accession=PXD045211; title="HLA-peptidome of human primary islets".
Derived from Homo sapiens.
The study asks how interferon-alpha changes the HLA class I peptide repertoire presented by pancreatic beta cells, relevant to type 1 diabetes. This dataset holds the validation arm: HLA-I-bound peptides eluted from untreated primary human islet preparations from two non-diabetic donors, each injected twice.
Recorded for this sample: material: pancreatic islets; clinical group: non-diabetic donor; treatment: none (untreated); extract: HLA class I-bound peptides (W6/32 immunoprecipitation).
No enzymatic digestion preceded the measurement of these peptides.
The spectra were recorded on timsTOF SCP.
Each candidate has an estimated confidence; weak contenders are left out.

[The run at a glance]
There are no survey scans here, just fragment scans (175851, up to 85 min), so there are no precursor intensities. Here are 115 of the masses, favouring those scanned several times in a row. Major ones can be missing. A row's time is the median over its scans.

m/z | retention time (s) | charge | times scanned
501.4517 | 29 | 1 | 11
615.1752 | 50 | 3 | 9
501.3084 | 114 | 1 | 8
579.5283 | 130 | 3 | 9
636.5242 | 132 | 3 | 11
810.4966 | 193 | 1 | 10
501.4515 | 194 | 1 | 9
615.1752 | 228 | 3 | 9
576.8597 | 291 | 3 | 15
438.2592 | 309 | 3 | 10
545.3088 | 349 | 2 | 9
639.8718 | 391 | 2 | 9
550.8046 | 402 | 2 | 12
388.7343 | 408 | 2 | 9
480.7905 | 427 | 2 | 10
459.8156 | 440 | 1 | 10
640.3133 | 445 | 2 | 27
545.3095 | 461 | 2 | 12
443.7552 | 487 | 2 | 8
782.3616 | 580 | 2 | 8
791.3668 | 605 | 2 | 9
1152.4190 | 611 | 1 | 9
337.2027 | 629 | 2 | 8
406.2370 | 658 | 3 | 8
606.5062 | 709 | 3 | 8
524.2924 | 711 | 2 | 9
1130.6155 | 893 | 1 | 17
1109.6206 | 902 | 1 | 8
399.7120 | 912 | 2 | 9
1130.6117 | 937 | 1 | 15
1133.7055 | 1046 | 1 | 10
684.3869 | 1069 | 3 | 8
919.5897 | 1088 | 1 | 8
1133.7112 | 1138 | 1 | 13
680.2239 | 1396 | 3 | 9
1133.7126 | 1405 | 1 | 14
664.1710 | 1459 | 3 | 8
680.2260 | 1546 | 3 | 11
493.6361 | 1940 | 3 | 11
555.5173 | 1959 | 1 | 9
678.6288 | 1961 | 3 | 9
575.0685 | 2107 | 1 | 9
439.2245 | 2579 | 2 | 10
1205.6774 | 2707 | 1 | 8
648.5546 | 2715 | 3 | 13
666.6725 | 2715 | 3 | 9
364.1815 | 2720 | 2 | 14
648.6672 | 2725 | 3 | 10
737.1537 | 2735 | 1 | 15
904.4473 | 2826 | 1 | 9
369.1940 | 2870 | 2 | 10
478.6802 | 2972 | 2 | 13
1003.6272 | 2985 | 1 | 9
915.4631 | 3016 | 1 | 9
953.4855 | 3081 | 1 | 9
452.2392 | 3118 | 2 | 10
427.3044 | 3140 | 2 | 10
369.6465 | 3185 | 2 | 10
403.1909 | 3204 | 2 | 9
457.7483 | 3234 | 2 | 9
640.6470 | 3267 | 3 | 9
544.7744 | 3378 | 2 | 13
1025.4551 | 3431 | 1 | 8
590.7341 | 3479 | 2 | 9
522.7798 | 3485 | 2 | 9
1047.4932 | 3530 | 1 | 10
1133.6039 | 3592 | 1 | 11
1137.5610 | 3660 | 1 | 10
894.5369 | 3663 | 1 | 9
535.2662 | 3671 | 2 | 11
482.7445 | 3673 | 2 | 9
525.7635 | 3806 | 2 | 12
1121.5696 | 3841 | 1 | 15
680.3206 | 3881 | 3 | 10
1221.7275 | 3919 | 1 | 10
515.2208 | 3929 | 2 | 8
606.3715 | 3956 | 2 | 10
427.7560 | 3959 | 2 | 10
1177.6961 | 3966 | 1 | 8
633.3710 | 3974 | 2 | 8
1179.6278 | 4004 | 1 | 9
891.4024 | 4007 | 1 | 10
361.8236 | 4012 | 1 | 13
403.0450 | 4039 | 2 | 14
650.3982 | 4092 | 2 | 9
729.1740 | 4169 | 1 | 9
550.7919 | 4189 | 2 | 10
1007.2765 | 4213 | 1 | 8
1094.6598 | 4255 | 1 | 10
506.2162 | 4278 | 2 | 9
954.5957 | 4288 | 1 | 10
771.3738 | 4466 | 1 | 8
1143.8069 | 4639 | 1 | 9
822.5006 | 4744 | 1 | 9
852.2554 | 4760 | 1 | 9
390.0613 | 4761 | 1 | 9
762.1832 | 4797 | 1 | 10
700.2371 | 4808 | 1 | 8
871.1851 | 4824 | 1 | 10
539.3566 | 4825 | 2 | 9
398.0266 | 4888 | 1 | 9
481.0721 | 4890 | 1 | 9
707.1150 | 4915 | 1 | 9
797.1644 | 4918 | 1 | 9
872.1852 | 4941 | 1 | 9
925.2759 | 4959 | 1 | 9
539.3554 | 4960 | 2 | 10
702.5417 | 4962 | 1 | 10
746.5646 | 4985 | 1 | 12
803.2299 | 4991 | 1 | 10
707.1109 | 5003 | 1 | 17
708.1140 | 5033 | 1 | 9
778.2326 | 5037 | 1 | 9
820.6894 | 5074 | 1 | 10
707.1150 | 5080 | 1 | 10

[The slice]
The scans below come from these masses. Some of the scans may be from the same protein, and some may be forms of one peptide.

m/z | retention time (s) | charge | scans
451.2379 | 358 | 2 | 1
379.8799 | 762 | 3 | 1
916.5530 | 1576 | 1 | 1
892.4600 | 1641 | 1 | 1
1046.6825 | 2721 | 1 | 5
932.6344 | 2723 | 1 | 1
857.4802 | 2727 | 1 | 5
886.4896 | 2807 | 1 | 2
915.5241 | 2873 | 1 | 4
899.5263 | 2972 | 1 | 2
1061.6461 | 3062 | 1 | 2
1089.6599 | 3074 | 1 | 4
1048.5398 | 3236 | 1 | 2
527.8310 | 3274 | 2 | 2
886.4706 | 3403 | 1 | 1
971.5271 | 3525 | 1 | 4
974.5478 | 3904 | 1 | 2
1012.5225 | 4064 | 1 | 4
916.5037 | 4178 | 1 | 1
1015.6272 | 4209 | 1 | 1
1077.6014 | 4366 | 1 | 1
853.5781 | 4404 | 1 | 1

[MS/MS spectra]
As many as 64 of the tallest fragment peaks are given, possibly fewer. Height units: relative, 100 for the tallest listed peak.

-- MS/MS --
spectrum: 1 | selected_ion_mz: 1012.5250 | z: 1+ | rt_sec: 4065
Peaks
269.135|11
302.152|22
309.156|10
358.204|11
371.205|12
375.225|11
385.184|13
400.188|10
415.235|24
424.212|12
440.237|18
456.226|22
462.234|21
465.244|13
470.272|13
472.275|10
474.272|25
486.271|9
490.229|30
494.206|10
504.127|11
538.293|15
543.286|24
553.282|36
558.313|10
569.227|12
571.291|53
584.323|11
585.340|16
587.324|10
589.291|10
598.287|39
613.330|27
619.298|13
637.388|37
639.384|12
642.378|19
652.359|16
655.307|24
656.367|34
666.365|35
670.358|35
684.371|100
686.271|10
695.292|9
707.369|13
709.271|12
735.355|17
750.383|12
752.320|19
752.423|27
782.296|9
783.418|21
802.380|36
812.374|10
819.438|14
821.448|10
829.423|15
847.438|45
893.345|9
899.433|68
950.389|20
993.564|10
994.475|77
Proposed peptide: LPFGPTAYF
Conf.: 0.99
Next best: none
From: U3 small nucleolar ribonucleoprotein protein IMP4 (IMP4, Q96G21)
What each peak is: 302.152: internal PFG; 400.188: y3; 415.235: b4; 571.291: internal PFGPTA; 585.340: a6; 598.287: y5; 613.330: b6; 655.307: y6; 666.365: b7-H2O; 684.371: b7; 802.380: y7; 819.438: a8; 829.423: b8-H2O; 847.438: b8; 899.433: y8

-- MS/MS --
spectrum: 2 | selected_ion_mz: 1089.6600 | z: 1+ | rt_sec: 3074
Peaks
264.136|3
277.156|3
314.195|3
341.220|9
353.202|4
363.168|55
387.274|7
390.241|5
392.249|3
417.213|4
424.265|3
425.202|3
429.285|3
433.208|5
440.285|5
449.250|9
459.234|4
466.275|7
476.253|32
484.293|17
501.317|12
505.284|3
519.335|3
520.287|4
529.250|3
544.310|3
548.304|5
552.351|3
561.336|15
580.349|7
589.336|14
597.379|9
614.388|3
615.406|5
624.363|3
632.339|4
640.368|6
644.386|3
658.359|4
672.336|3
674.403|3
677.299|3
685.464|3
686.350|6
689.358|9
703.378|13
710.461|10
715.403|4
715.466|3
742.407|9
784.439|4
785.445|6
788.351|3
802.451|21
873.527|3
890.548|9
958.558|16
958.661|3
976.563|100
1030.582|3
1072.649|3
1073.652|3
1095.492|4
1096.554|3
Proposed peptide: AQYLINVRL
Conf.: 0.99
Next best: none
From: Poly(rC)-binding protein 2 (PCBP2, Q15366)
What each peak is: 277.156: internal YL; 341.220: internal LIN; 363.168: b3; 387.274: y3; 390.241: internal YLI; 440.285: internal LINV; 476.253: b4; 484.293: y4-NH3; 501.317: y4; 561.336: a5; 589.336: b5; 597.379: y5-NH3; 686.350: b6-NH3; 703.378: b6; 710.461: y6-NH3; 784.439: b7-H2O; 802.451: b7; 873.527: y7-NH3; 890.548: y7; 958.558: b8

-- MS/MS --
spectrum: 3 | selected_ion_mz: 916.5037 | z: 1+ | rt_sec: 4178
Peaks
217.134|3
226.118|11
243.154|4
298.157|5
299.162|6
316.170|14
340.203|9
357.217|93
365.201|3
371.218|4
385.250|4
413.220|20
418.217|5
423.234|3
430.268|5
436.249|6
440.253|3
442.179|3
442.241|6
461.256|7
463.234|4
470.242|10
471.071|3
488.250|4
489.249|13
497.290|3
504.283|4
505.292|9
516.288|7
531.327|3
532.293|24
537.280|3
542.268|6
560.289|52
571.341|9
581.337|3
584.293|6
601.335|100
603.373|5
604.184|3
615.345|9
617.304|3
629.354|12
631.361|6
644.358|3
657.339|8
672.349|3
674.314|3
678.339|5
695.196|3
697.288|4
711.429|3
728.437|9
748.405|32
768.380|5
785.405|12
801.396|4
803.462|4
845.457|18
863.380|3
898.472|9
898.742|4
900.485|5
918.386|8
Proposed peptide: APFPFPQL
Conf.: 0.99
Next best: none
From: TBC1 domain family member 30 (TBC1D30, Q9Y2I9)
What each peak is: 226.118: internal PQ; 316.170: b3; 357.217: y3; 413.220: b4; 470.242: internal PFPQ; 489.249: internal PFPF; 504.283: y4; 532.293: a5; 560.289: b5; 601.335: y5; 629.354: a6; 657.339: b6; 748.405: y6; 768.380: b7-NH3; 785.405: b7; 845.457: y7

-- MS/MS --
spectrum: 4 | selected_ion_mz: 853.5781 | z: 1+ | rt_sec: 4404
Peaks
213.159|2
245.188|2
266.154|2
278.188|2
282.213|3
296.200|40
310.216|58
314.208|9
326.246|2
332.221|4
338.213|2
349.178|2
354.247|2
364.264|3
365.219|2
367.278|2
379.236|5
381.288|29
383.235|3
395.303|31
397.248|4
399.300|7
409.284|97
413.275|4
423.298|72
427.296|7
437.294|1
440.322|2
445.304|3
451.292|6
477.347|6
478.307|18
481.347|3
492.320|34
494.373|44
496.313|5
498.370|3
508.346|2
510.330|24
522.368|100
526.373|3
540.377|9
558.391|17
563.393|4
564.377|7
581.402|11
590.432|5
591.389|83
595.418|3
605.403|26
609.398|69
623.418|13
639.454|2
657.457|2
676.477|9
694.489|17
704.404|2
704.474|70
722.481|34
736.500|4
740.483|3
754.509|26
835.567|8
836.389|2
Proposed peptide: VPVLLSLL
Conf.: 0.99
Next best: none
From: Zinc-alpha-2-glycoprotein (AZGP1, P25311)
What each peak is: 213.159: internal VL; 245.188: y2; 296.200: b3; 310.216: internal PVL; 314.208: y3-H2O; 326.246: internal VLL; 332.221: y3; 381.288: a4; 409.284: b4; 413.275: internal VLLS; 423.298: internal PVLL; 427.296: y4-H2O; 445.304: y4; 494.373: a5; 510.330: internal PVLLS; 522.368: b5; 540.377: y5-H2O; 558.391: y5; 581.402: a6; 591.389: b6-H2O; 609.398: b6; 623.418: internal PVLLSL; 639.454: y6-H2O; 657.457: y6; 694.489: a7; 704.474: b7-H2O; 722.481: b7; 736.500: y7-H2O; 754.509: y7; 835.567: p-H2O

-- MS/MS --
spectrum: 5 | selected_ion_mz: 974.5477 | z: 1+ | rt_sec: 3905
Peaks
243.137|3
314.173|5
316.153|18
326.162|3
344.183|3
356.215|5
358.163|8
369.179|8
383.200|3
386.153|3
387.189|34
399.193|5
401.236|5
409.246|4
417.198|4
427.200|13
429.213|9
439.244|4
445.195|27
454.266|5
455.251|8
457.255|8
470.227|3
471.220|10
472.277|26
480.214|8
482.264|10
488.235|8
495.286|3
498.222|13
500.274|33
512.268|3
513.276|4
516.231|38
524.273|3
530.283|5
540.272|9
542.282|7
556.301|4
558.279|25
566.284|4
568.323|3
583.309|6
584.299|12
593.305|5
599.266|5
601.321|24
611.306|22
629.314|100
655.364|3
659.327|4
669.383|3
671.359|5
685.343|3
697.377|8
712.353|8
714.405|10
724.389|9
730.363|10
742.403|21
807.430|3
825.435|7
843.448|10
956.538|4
Proposed peptide: ALSDLEITL
Conf.: 0.95
Next best: none
From: Fermitin family homolog 2 (FERMT2, Q96AC1)
What each peak is: 316.153: internal LSD; 344.183: internal EIT; 356.215: internal LEI; 358.163: internal DLE; 369.179: b4-H2O; 387.189: b4; 445.195: internal SDLE; 472.277: a5; 482.264: b5-H2O; 500.274: b5; 601.321: a6; 611.306: b6-H2O; 629.314: b6; 714.405: a7; 724.389: b7-H2O; 742.403: b7; 825.435: b8-H2O; 843.448: b8; 956.538: p-H2O

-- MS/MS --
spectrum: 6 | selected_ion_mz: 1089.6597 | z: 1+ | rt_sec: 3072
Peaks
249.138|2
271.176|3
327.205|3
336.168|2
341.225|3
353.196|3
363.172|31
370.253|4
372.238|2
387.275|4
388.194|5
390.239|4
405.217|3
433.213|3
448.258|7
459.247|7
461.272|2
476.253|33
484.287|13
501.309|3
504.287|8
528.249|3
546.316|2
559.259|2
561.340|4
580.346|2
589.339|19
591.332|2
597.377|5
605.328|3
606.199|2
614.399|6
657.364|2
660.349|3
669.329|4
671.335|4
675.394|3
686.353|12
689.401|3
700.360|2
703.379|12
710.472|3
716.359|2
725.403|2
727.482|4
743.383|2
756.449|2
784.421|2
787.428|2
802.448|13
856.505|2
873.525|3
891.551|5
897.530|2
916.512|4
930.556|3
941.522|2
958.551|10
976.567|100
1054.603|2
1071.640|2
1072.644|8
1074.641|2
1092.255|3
The same precursor as scan 2 and at about the same time. Shared peaks include scan 2's b3, b4, b5, b6, b7, b8, y3 and y4.
Proposed peptide: AQYLINVRL
Conf.: 0.99
Next best: none
From: Poly(rC)-binding protein 2 (PCBP2, Q15366)
What each peak is: 327.205: internal INV; 341.225: internal LIN; 363.172: b3; 387.275: y3; 390.239: internal YLI; 405.217: internal QYL; 448.258: a4; 476.253: b4; 484.287: y4-NH3; 501.309: y4; 504.287: internal YLIN; 561.340: a5; 589.339: b5; 597.377: y5-NH3; 614.399: y5; 675.394: a6; 686.353: b6-NH3; 703.379: b6; 710.472: y6-NH3; 727.482: y6; 784.421: b7-H2O; 802.448: b7; 873.525: y7-NH3; 930.556: a8; 941.522: b8-NH3; 958.551: b8; 1071.640: p-H2O

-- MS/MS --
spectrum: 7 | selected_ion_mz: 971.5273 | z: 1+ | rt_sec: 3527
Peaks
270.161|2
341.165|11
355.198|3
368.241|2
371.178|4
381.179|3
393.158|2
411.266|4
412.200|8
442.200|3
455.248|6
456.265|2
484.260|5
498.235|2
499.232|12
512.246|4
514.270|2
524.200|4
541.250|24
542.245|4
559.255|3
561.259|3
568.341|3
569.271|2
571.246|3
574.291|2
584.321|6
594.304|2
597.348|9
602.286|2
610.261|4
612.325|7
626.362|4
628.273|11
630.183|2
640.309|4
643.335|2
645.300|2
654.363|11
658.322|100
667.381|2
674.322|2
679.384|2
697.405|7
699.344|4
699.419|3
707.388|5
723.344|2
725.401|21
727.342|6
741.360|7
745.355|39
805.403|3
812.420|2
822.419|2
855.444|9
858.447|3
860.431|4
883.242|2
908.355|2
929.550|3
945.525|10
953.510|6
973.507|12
Proposed peptide: ILSPWGAEV
Conf.: 0.99
Next best: none
From: Poly [ADP-ribose] polymerase 1 (PARP1, P09874)
What each peak is: 341.165: internal PWG; 371.178: internal SPW; 411.266: b4; 412.200: internal PWGA; 484.260: internal LSPW; 541.250: internal PWGAE; 542.245: internal PWGAE 13C; 561.259: y5; 597.348: b5; 626.362: a6; 640.309: y6-H2O; 654.363: b6; 658.322: y6; 697.405: a7; 707.388: b7-H2O; 725.401: b7; 727.342: y7-H2O; 745.355: y7; 858.447: y8; 953.510: p-H2O

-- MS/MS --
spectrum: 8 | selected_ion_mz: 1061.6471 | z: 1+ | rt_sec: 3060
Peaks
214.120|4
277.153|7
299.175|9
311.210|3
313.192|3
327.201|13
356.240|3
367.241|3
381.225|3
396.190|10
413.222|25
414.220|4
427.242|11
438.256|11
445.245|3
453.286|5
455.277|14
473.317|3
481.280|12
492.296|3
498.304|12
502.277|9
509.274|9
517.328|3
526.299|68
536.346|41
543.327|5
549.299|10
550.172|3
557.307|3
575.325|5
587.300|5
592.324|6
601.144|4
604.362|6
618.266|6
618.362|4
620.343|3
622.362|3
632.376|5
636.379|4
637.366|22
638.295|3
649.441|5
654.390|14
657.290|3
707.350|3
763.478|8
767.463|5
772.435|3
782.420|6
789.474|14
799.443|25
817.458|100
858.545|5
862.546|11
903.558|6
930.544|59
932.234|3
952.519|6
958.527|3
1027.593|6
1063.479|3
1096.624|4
Proposed peptide: AQVNLKYLL
Conf.: 0.99
Next best: none
From: Poly [ADP-ribose] polymerase 1 (PARP1, P09874)
What each peak is: 214.120: internal VN; 277.153: internal YL; 299.175: b3; 327.201: internal VNL; 396.190: b4-NH3; 413.222: b4; 414.220: b4 13C; 498.304: a5; 509.274: b5-NH3; 526.299: b5; 536.346: y4; 636.379: b6-H2O; 637.366: b6-NH3; 649.441: y5; 654.390: b6; 763.478: y6; 789.474: a7; 799.443: b7-H2O; 817.458: b7; 862.546: y7; 930.544: b8

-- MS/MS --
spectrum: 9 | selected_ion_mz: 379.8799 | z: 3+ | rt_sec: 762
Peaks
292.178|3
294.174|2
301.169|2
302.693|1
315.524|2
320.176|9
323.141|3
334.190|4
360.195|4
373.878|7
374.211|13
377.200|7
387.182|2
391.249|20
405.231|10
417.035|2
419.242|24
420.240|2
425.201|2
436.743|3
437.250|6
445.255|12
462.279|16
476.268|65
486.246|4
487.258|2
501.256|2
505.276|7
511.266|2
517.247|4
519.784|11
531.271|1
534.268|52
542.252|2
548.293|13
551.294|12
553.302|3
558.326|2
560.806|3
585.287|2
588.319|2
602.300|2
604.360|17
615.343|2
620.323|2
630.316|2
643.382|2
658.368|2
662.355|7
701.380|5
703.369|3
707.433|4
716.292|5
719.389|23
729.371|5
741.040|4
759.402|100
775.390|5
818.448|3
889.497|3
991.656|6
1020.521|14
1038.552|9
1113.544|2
Proposed peptide: RYVDKARMV
Conf.: 0.99
Next best: none
From: Protein Hook homolog 2 (HOOK2, Q96ED9)
What each peak is: 292.178: a2; 294.174: y5-NH3^2; 302.693: y5^2; 320.176: b2; 360.195: y6^2; 373.878: p-H2O^3; 374.211: p-NH3^3; 391.249: a3; 405.231: y3; 419.242: b3; 420.240: b3 13C; 436.743: b7-NH3^2; 445.255: b7^2; 476.268: y4; 517.247: b4-NH3; 534.268: b4; 604.360: y5; 662.355: b5; 701.380: y6-H2O; 719.389: y6; 818.448: y7; 889.497: b7; 1020.521: b8

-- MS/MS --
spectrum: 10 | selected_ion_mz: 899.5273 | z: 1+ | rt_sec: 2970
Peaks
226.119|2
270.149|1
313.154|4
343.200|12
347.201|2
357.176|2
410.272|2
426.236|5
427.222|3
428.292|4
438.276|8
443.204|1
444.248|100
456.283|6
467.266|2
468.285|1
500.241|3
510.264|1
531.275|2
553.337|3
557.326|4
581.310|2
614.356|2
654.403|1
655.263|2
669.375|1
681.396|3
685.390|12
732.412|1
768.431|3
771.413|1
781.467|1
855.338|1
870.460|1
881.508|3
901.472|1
Proposed peptide: TIAGIPQSI
Conf.: 0.99
Next best: none
From: Poly(rC)-binding protein 2 (PCBP2, Q15366)
What each peak is: 226.119: internal PQ; 313.154: internal PQS; 343.200: b4; 426.236: y4-H2O; 427.222: y4-NH3; 428.292: a5; 438.276: b5-H2O; 444.248: y4; 456.283: b5; 553.337: b6; 557.326: y5; 614.356: y6; 681.396: b7; 685.390: y7; 768.431: b8; 881.508: p-H2O

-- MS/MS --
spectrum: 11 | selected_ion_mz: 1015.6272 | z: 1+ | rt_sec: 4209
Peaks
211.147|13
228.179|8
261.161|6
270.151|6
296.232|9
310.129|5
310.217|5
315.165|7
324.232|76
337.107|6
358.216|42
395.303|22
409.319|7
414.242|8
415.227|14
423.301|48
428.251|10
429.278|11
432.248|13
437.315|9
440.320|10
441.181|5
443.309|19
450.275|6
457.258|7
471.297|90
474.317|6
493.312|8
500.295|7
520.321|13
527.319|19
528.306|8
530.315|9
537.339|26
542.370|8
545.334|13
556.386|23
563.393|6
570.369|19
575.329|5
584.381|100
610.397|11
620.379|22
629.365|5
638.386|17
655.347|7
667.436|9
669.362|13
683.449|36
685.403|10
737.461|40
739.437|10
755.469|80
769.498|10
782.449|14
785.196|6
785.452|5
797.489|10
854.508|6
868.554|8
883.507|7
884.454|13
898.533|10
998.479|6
Proposed peptide: FLPLIVNTV
Conf.: 0.99
Next best: none
From: Intermembrane lipid transfer protein VPS13C (VPS13C, Q709C8)
What each peak is: 211.147: internal LP; 261.161: b2; 315.165: y3-H2O; 324.232: internal LPL; 358.216: b3; 414.242: y4-H2O; 415.227: y4-NH3; 423.301: internal PLIV; 428.251: internal IVNT; 432.248: y4; 437.315: internal LPLI; 443.309: a4; 471.297: b4; 527.319: y5-H2O; 528.306: y5-NH3; 537.339: internal PLIVN; 545.334: y5; 556.386: a5; 584.381: b5; 638.386: internal PLIVNT; 683.449: b6; 737.461: y7-H2O; 755.469: y7; 769.498: a7; 797.489: b7; 868.554: y8; 898.533: b8

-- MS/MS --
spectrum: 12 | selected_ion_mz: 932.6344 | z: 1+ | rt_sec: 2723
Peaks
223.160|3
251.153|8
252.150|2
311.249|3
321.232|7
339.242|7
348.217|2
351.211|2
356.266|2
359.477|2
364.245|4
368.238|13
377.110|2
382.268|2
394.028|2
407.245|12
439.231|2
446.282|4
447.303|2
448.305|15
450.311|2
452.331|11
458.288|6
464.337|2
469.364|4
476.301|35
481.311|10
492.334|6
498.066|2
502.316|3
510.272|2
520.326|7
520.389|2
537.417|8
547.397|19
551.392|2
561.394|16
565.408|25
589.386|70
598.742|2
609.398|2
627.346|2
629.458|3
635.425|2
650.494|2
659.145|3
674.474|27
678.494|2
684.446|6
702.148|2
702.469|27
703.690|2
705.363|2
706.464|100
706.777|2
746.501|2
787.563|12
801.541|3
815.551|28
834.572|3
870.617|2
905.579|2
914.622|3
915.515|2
Proposed peptide: LLPKLHIV
Conf.: 0.99
Next best: none
From: Chloride intracellular channel protein 4 (CLIC4, Q9Y696) (or a close relative)
What each peak is: 223.160: internal LH-CO; 251.153: internal LH; 339.242: internal LPK; 368.238: y3; 452.331: b4; 476.301: internal PKLH; 481.311: y4; 492.334: internal KLHI; 537.417: a5; 547.397: b5-H2O; 565.408: b5; 589.386: internal PKLHI; 609.398: y5; 674.474: a6; 684.446: b6-H2O; 702.469: b6; 706.464: y6; 787.563: a7; 815.551: b7; 914.622: p-H2O

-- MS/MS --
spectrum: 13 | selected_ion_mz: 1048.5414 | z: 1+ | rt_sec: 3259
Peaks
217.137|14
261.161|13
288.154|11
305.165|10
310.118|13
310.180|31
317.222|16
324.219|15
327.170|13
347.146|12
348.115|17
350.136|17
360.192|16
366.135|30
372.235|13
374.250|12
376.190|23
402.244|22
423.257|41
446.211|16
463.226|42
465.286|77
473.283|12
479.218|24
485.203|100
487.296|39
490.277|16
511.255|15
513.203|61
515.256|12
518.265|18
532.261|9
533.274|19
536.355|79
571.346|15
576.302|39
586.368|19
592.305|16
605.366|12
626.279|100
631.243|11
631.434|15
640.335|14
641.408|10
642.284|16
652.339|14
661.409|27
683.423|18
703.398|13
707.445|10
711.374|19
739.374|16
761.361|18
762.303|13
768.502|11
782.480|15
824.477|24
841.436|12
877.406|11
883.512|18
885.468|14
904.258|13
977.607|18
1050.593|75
Proposed peptide: YSDFLLYK
Conf.: 0.99
Next best: none
From: Cathepsin B (CTSB, P07858)
What each peak is: 310.180: y2; 350.136: internal SDF; 366.135: b3; 374.250: internal FLL; 376.190: internal DFL; 423.257: y3; 463.226: internal SDFL; 485.203: a4; 513.203: b4; 536.355: y4; 626.279: b5; 683.423: y5; 711.374: a6; 739.374: b6; 885.468: y7

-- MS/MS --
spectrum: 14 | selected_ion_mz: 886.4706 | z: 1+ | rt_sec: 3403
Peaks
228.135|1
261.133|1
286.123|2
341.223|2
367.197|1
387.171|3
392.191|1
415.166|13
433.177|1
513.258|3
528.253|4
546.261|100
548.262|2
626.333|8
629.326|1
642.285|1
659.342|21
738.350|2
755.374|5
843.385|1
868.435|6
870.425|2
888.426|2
Proposed peptide: VQIPGMEI
Conf.: 0.99
Next best: none
From: Intermembrane lipid transfer protein VPS13C (VPS13C, Q709C8)
What each peak is: 228.135: b2; 286.123: internal PGM; 341.223: b3; 392.191: y3; 415.166: internal PGME; 528.253: y5-H2O; 546.261: y5; 626.333: b6; 659.342: y6; 738.350: b7-NH3; 755.374: b7; 868.435: p-H2O

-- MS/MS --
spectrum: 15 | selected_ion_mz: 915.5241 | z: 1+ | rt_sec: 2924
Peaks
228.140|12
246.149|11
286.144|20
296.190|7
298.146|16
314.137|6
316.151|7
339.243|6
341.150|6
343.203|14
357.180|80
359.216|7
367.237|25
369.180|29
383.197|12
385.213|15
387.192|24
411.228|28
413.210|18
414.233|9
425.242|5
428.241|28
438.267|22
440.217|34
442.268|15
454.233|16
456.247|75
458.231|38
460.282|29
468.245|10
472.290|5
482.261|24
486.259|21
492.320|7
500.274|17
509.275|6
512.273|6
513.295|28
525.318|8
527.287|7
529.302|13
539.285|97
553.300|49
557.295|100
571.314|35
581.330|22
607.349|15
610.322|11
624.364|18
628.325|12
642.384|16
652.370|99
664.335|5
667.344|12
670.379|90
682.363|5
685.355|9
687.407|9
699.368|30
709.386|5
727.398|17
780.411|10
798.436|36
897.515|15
Proposed peptide: AVADVTLQV
Conf.: 0.99
Next best: none
From: Intermembrane lipid transfer protein VPS13C (VPS13C, Q709C8)
What each peak is: 246.149: y2; 286.144: internal VAD; 298.146: internal DVT-H2O; 316.151: internal DVT; 343.203: internal TLQ; 357.180: b4; 385.213: internal VADV; 387.192: internal ADVT; 442.268: y4-H2O; 456.247: b5; 460.282: y4; 529.302: a6; 539.285: b6-H2O; 557.295: b6; 642.384: a7; 652.370: b7-H2O; 670.379: b7; 727.398: y7-H2O; 780.411: b8-H2O; 798.436: b8; 897.515: p-H2O

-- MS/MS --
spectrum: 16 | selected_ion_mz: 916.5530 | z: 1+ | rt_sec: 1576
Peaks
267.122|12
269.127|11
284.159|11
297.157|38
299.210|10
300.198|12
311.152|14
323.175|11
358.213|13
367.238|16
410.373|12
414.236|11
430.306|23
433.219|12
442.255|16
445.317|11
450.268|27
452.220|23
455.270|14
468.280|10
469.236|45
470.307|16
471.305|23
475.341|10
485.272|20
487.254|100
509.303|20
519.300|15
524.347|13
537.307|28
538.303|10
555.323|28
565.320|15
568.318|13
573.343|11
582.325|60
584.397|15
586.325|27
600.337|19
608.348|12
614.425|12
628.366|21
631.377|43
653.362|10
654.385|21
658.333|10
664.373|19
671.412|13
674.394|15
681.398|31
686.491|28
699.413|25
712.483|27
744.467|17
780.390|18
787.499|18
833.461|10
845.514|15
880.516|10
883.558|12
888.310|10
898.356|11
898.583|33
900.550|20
Proposed peptide: ATLNSIVAK
Conf.: 0.99
Next best: none
From: E3 ubiquitin-protein ligase MYLIP (MYLIP, Q8WY64)
What each peak is: 299.210: y3-H2O; 300.198: internal SIV; 414.236: internal NSIV; 430.306: y4; 469.236: b5-H2O; 487.254: b5; 582.325: b6-H2O; 600.337: b6; 631.377: y6; 671.412: a7; 681.398: b7-H2O; 699.413: b7; 744.467: y7; 845.514: y8

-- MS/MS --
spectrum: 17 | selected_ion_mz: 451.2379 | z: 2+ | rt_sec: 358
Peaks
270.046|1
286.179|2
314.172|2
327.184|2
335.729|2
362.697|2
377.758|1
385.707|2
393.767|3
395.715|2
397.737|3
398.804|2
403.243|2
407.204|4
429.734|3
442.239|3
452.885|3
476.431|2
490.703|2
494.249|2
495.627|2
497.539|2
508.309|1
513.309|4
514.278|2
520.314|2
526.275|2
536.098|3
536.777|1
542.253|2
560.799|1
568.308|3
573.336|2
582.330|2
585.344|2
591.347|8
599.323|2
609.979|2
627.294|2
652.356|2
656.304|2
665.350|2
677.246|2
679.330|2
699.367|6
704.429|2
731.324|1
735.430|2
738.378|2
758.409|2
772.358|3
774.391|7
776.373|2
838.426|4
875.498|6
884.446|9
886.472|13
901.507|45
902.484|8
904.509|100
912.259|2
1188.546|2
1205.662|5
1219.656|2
Proposed peptide: none found

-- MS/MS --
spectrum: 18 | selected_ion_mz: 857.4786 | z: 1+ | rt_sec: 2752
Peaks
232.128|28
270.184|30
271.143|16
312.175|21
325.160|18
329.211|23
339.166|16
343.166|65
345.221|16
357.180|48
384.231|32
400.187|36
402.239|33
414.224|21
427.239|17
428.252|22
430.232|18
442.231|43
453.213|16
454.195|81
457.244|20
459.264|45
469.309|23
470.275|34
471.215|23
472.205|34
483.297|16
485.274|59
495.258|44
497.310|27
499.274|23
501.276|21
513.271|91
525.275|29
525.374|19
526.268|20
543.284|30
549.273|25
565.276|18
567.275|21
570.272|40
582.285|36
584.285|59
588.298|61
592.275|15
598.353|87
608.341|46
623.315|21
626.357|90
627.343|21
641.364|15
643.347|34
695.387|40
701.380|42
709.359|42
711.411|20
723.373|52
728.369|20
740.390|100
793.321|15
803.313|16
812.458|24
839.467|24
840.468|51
Proposed peptide: GVIEGGLNV
Conf.: 0.99
Next best: none
From: Poly(rC)-binding protein 2 (PCBP2, Q15366)
What each peak is: 232.128: y2; 270.184: b3; 345.221: y3; 357.180: internal IEGG; 384.231: y4-H2O; 402.239: y4; 442.231: y5-NH3; 459.264: y5; 485.274: a6; 495.258: b6-H2O; 513.271: b6; 570.272: y6-H2O; 588.298: y6; 598.353: a7; 608.341: b7-H2O; 626.357: b7; 701.380: y7; 723.373: b8-NH3; 740.390: b8; 839.467: p-H2O; 840.468: p-NH3

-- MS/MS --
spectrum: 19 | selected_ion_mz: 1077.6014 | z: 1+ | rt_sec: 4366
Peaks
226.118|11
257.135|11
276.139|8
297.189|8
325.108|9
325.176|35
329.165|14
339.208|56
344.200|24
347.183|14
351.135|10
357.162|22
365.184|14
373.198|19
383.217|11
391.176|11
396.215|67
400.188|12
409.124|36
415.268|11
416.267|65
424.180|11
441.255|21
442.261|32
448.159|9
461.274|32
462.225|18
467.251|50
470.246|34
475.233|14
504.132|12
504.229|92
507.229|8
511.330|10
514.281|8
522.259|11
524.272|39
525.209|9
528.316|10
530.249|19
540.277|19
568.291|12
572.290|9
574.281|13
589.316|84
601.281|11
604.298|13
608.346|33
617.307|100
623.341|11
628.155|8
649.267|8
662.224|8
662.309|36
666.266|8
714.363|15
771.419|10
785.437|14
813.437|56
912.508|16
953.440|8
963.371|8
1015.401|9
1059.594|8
Proposed peptide: LPGAMFPVVF
Conf.: 0.99
Next best: none
From: Intermembrane lipid transfer protein VPS13C (VPS13C, Q709C8)
What each peak is: 226.118: internal PGA; 339.208: b4; 344.200: internal FPV; 357.162: internal PGAM; 461.274: y4; 470.246: b5; 475.233: internal MFPV; 504.229: internal PGAMF; 589.316: a6; 601.281: internal PGAMFP; 608.346: y5; 617.307: b6; 714.363: b7; 785.437: a8; 813.437: b8; 912.508: b9; 1059.594: p-H2O

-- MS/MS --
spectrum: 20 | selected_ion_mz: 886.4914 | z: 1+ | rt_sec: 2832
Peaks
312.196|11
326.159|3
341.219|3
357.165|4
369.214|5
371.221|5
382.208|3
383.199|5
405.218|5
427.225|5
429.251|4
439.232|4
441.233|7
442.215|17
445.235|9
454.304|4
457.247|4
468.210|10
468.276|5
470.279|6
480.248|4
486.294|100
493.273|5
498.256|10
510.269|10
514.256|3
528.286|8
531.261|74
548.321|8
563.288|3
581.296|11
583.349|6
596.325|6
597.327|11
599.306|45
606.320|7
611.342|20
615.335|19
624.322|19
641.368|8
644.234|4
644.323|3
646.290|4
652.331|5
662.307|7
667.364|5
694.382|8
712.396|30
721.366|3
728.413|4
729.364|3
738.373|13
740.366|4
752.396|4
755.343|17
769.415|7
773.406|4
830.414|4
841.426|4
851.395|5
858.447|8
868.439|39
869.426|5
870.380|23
Proposed peptide: ASIEPLTGV
Conf.: 0.99
Next best: none
From: Cullin-7 (CUL7, Q14999)
What each peak is: 312.196: internal PLT; 369.214: internal PLTG; 383.199: b4-H2O; 427.225: internal SIEP; 441.233: internal EPLT; 468.276: y5-H2O; 480.248: b5-H2O; 486.294: y5; 498.256: b5; 583.349: a6; 597.327: y6-H2O; 611.342: b6; 615.335: y6; 694.382: b7-H2O; 712.396: b7; 728.413: y7; 769.415: b8

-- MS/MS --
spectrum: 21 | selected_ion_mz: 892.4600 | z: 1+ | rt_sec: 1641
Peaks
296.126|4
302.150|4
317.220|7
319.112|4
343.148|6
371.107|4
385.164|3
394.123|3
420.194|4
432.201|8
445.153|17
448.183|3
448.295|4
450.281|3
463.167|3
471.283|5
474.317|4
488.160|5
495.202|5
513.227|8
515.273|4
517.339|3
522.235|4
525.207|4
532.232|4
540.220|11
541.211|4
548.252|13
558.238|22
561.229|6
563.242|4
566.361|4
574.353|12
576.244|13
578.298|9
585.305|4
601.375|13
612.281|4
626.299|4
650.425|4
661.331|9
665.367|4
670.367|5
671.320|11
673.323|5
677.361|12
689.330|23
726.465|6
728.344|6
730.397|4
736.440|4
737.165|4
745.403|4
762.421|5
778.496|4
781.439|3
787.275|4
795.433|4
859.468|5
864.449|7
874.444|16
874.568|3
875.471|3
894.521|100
Proposed peptide: SQCGSLIGK
Conf.: 0.99
Next best: none
From: Poly(rC)-binding protein 2 (PCBP2, Q15366) (or a close relative)
What each peak is: 317.220: y3; 319.112: b3; 445.153: b5-H2O; 463.167: b5; 517.339: y5; 548.252: a6; 558.238: b6-H2O; 574.353: y6; 576.244: b6; 661.331: a7; 671.320: b7-H2O; 677.361: y7; 689.330: b7; 728.344: b8-H2O; 874.444: p-H2O

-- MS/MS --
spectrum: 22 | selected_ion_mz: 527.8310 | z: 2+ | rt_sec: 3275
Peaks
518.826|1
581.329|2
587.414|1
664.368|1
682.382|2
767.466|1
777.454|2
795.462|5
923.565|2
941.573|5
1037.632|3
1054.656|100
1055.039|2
Proposed peptide: (pyro)-QIDKLTLKI
Conf.: 0.90
Next best: none
From: Intermembrane lipid transfer protein VPS13C (VPS13C, Q709C8)
What each peak is: 518.826: p-H2O^2; 581.329: b5; 587.414: y5; 664.368: b6-H2O; 682.382: b6; 767.466: a7; 777.454: b7-H2O; 795.462: b7; 923.565: b8; 1054.656: p

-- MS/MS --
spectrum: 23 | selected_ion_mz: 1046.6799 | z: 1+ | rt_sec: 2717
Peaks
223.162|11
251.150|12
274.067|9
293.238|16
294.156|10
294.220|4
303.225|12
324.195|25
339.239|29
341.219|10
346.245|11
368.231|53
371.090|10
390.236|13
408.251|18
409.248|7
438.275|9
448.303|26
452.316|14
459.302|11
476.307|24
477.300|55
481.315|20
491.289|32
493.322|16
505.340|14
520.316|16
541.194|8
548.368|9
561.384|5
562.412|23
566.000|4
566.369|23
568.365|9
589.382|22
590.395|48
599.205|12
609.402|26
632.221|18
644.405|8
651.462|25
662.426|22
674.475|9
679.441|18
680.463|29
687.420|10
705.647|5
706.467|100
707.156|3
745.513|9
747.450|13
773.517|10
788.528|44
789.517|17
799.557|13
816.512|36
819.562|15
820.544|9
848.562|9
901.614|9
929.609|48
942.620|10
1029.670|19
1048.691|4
Compared with scan 12, the neutral mass is about 114.05 Da heavier. Recurring here: that scan's y3, y4, y5 and y6. Shifted by that mass: scan 12's b4 to 566.369 (b5 here), b5 to 679.441 (b6 here), b6 to 816.512 (b7 here), b7 to 929.609 (b8 here).
Proposed peptide: NLLPKLHIV
Conf.: 0.99
Next best: none
From: Chloride intracellular channel protein 4 (CLIC4, Q9Y696) (or a close relative)
What each peak is: 339.239: internal LPK; 341.219: b3; 368.231: y3; 438.275: b4; 476.307: internal PKLH; 481.315: y4; 548.368: b5-H2O; 566.369: b5; 589.382: internal PKLHI; 609.402: y5; 651.462: a6; 662.426: b6-NH3; 679.441: b6; 706.467: y6; 788.528: a7; 816.512: b7; 819.562: y7; 901.614: a8; 929.609: b8; 1029.670: p-NH3

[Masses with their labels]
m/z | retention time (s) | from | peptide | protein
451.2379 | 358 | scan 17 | unlabelled | -
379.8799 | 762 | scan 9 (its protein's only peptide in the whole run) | RYVDKARMV | HOOK2 (rests on one peptide)
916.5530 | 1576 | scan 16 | ATLNSIVAK | MYLIP
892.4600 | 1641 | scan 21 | SQCGSLIGK | PCBP2 (or a close relative)
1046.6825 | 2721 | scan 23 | NLLPKLHIV | CLIC4 (or a close relative)
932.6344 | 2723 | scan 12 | LLPKLHIV | CLIC4 (or a close relative)
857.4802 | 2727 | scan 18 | GVIEGGLNV | PCBP2
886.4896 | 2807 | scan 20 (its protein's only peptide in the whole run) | ASIEPLTGV | CUL7 (rests on one peptide)
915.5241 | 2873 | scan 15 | AVADVTLQV | VPS13C
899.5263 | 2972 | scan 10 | TIAGIPQSI | PCBP2
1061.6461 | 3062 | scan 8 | AQVNLKYLL | PARP1
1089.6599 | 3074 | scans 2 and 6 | AQYLINVRL | PCBP2
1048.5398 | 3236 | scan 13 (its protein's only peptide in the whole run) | YSDFLLYK | CTSB (rests on one peptide)
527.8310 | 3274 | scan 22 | (pyro)-QIDKLTLKI | VPS13C
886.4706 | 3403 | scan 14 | VQIPGMEI | VPS13C
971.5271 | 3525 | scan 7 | ILSPWGAEV | PARP1
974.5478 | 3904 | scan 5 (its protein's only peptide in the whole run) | ALSDLEITL | FERMT2 (rests on one peptide)
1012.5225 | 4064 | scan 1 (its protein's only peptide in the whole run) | LPFGPTAYF | IMP4 (rests on one peptide)
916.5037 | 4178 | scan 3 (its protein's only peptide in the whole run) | APFPFPQL | TBC1D30 (rests on one peptide)
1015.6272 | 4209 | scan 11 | FLPLIVNTV | VPS13C
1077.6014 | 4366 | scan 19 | LPGAMFPVVF | VPS13C
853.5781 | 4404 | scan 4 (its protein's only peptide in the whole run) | VPVLLSLL | AZGP1 (rests on one peptide)

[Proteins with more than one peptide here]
- Scans 2, 6, 10, 18 and 21: 4 peptides of Poly(rC)-binding protein 2 (PCBP2, Q15366). These scans cover residues 4-12, 107-115, 147-155 and 347-355 of its 365 residues. 1 of the peptides could also come from a close relative.
- Scans 7 and 8: 2 peptides of Poly [ADP-ribose] polymerase 1 (PARP1, P09874). These scans cover residues 477-485 and 995-1003 of its 1014 residues.
- Scans 11, 14, 15, 19 and 22: 5 peptides of Intermembrane lipid transfer protein VPS13C (VPS13C, Q709C8). These scans cover residues 61-69, 1852-1859, 2318-2326, 2634-2642 and 3213-3222 of its 3753 residues.
- Scans 12 and 23: 2 peptides of Chloride intracellular channel protein 4 (CLIC4, Q9Y696). These scans cover residues 190-198 of its 253 residues. Each could also come from a close relative.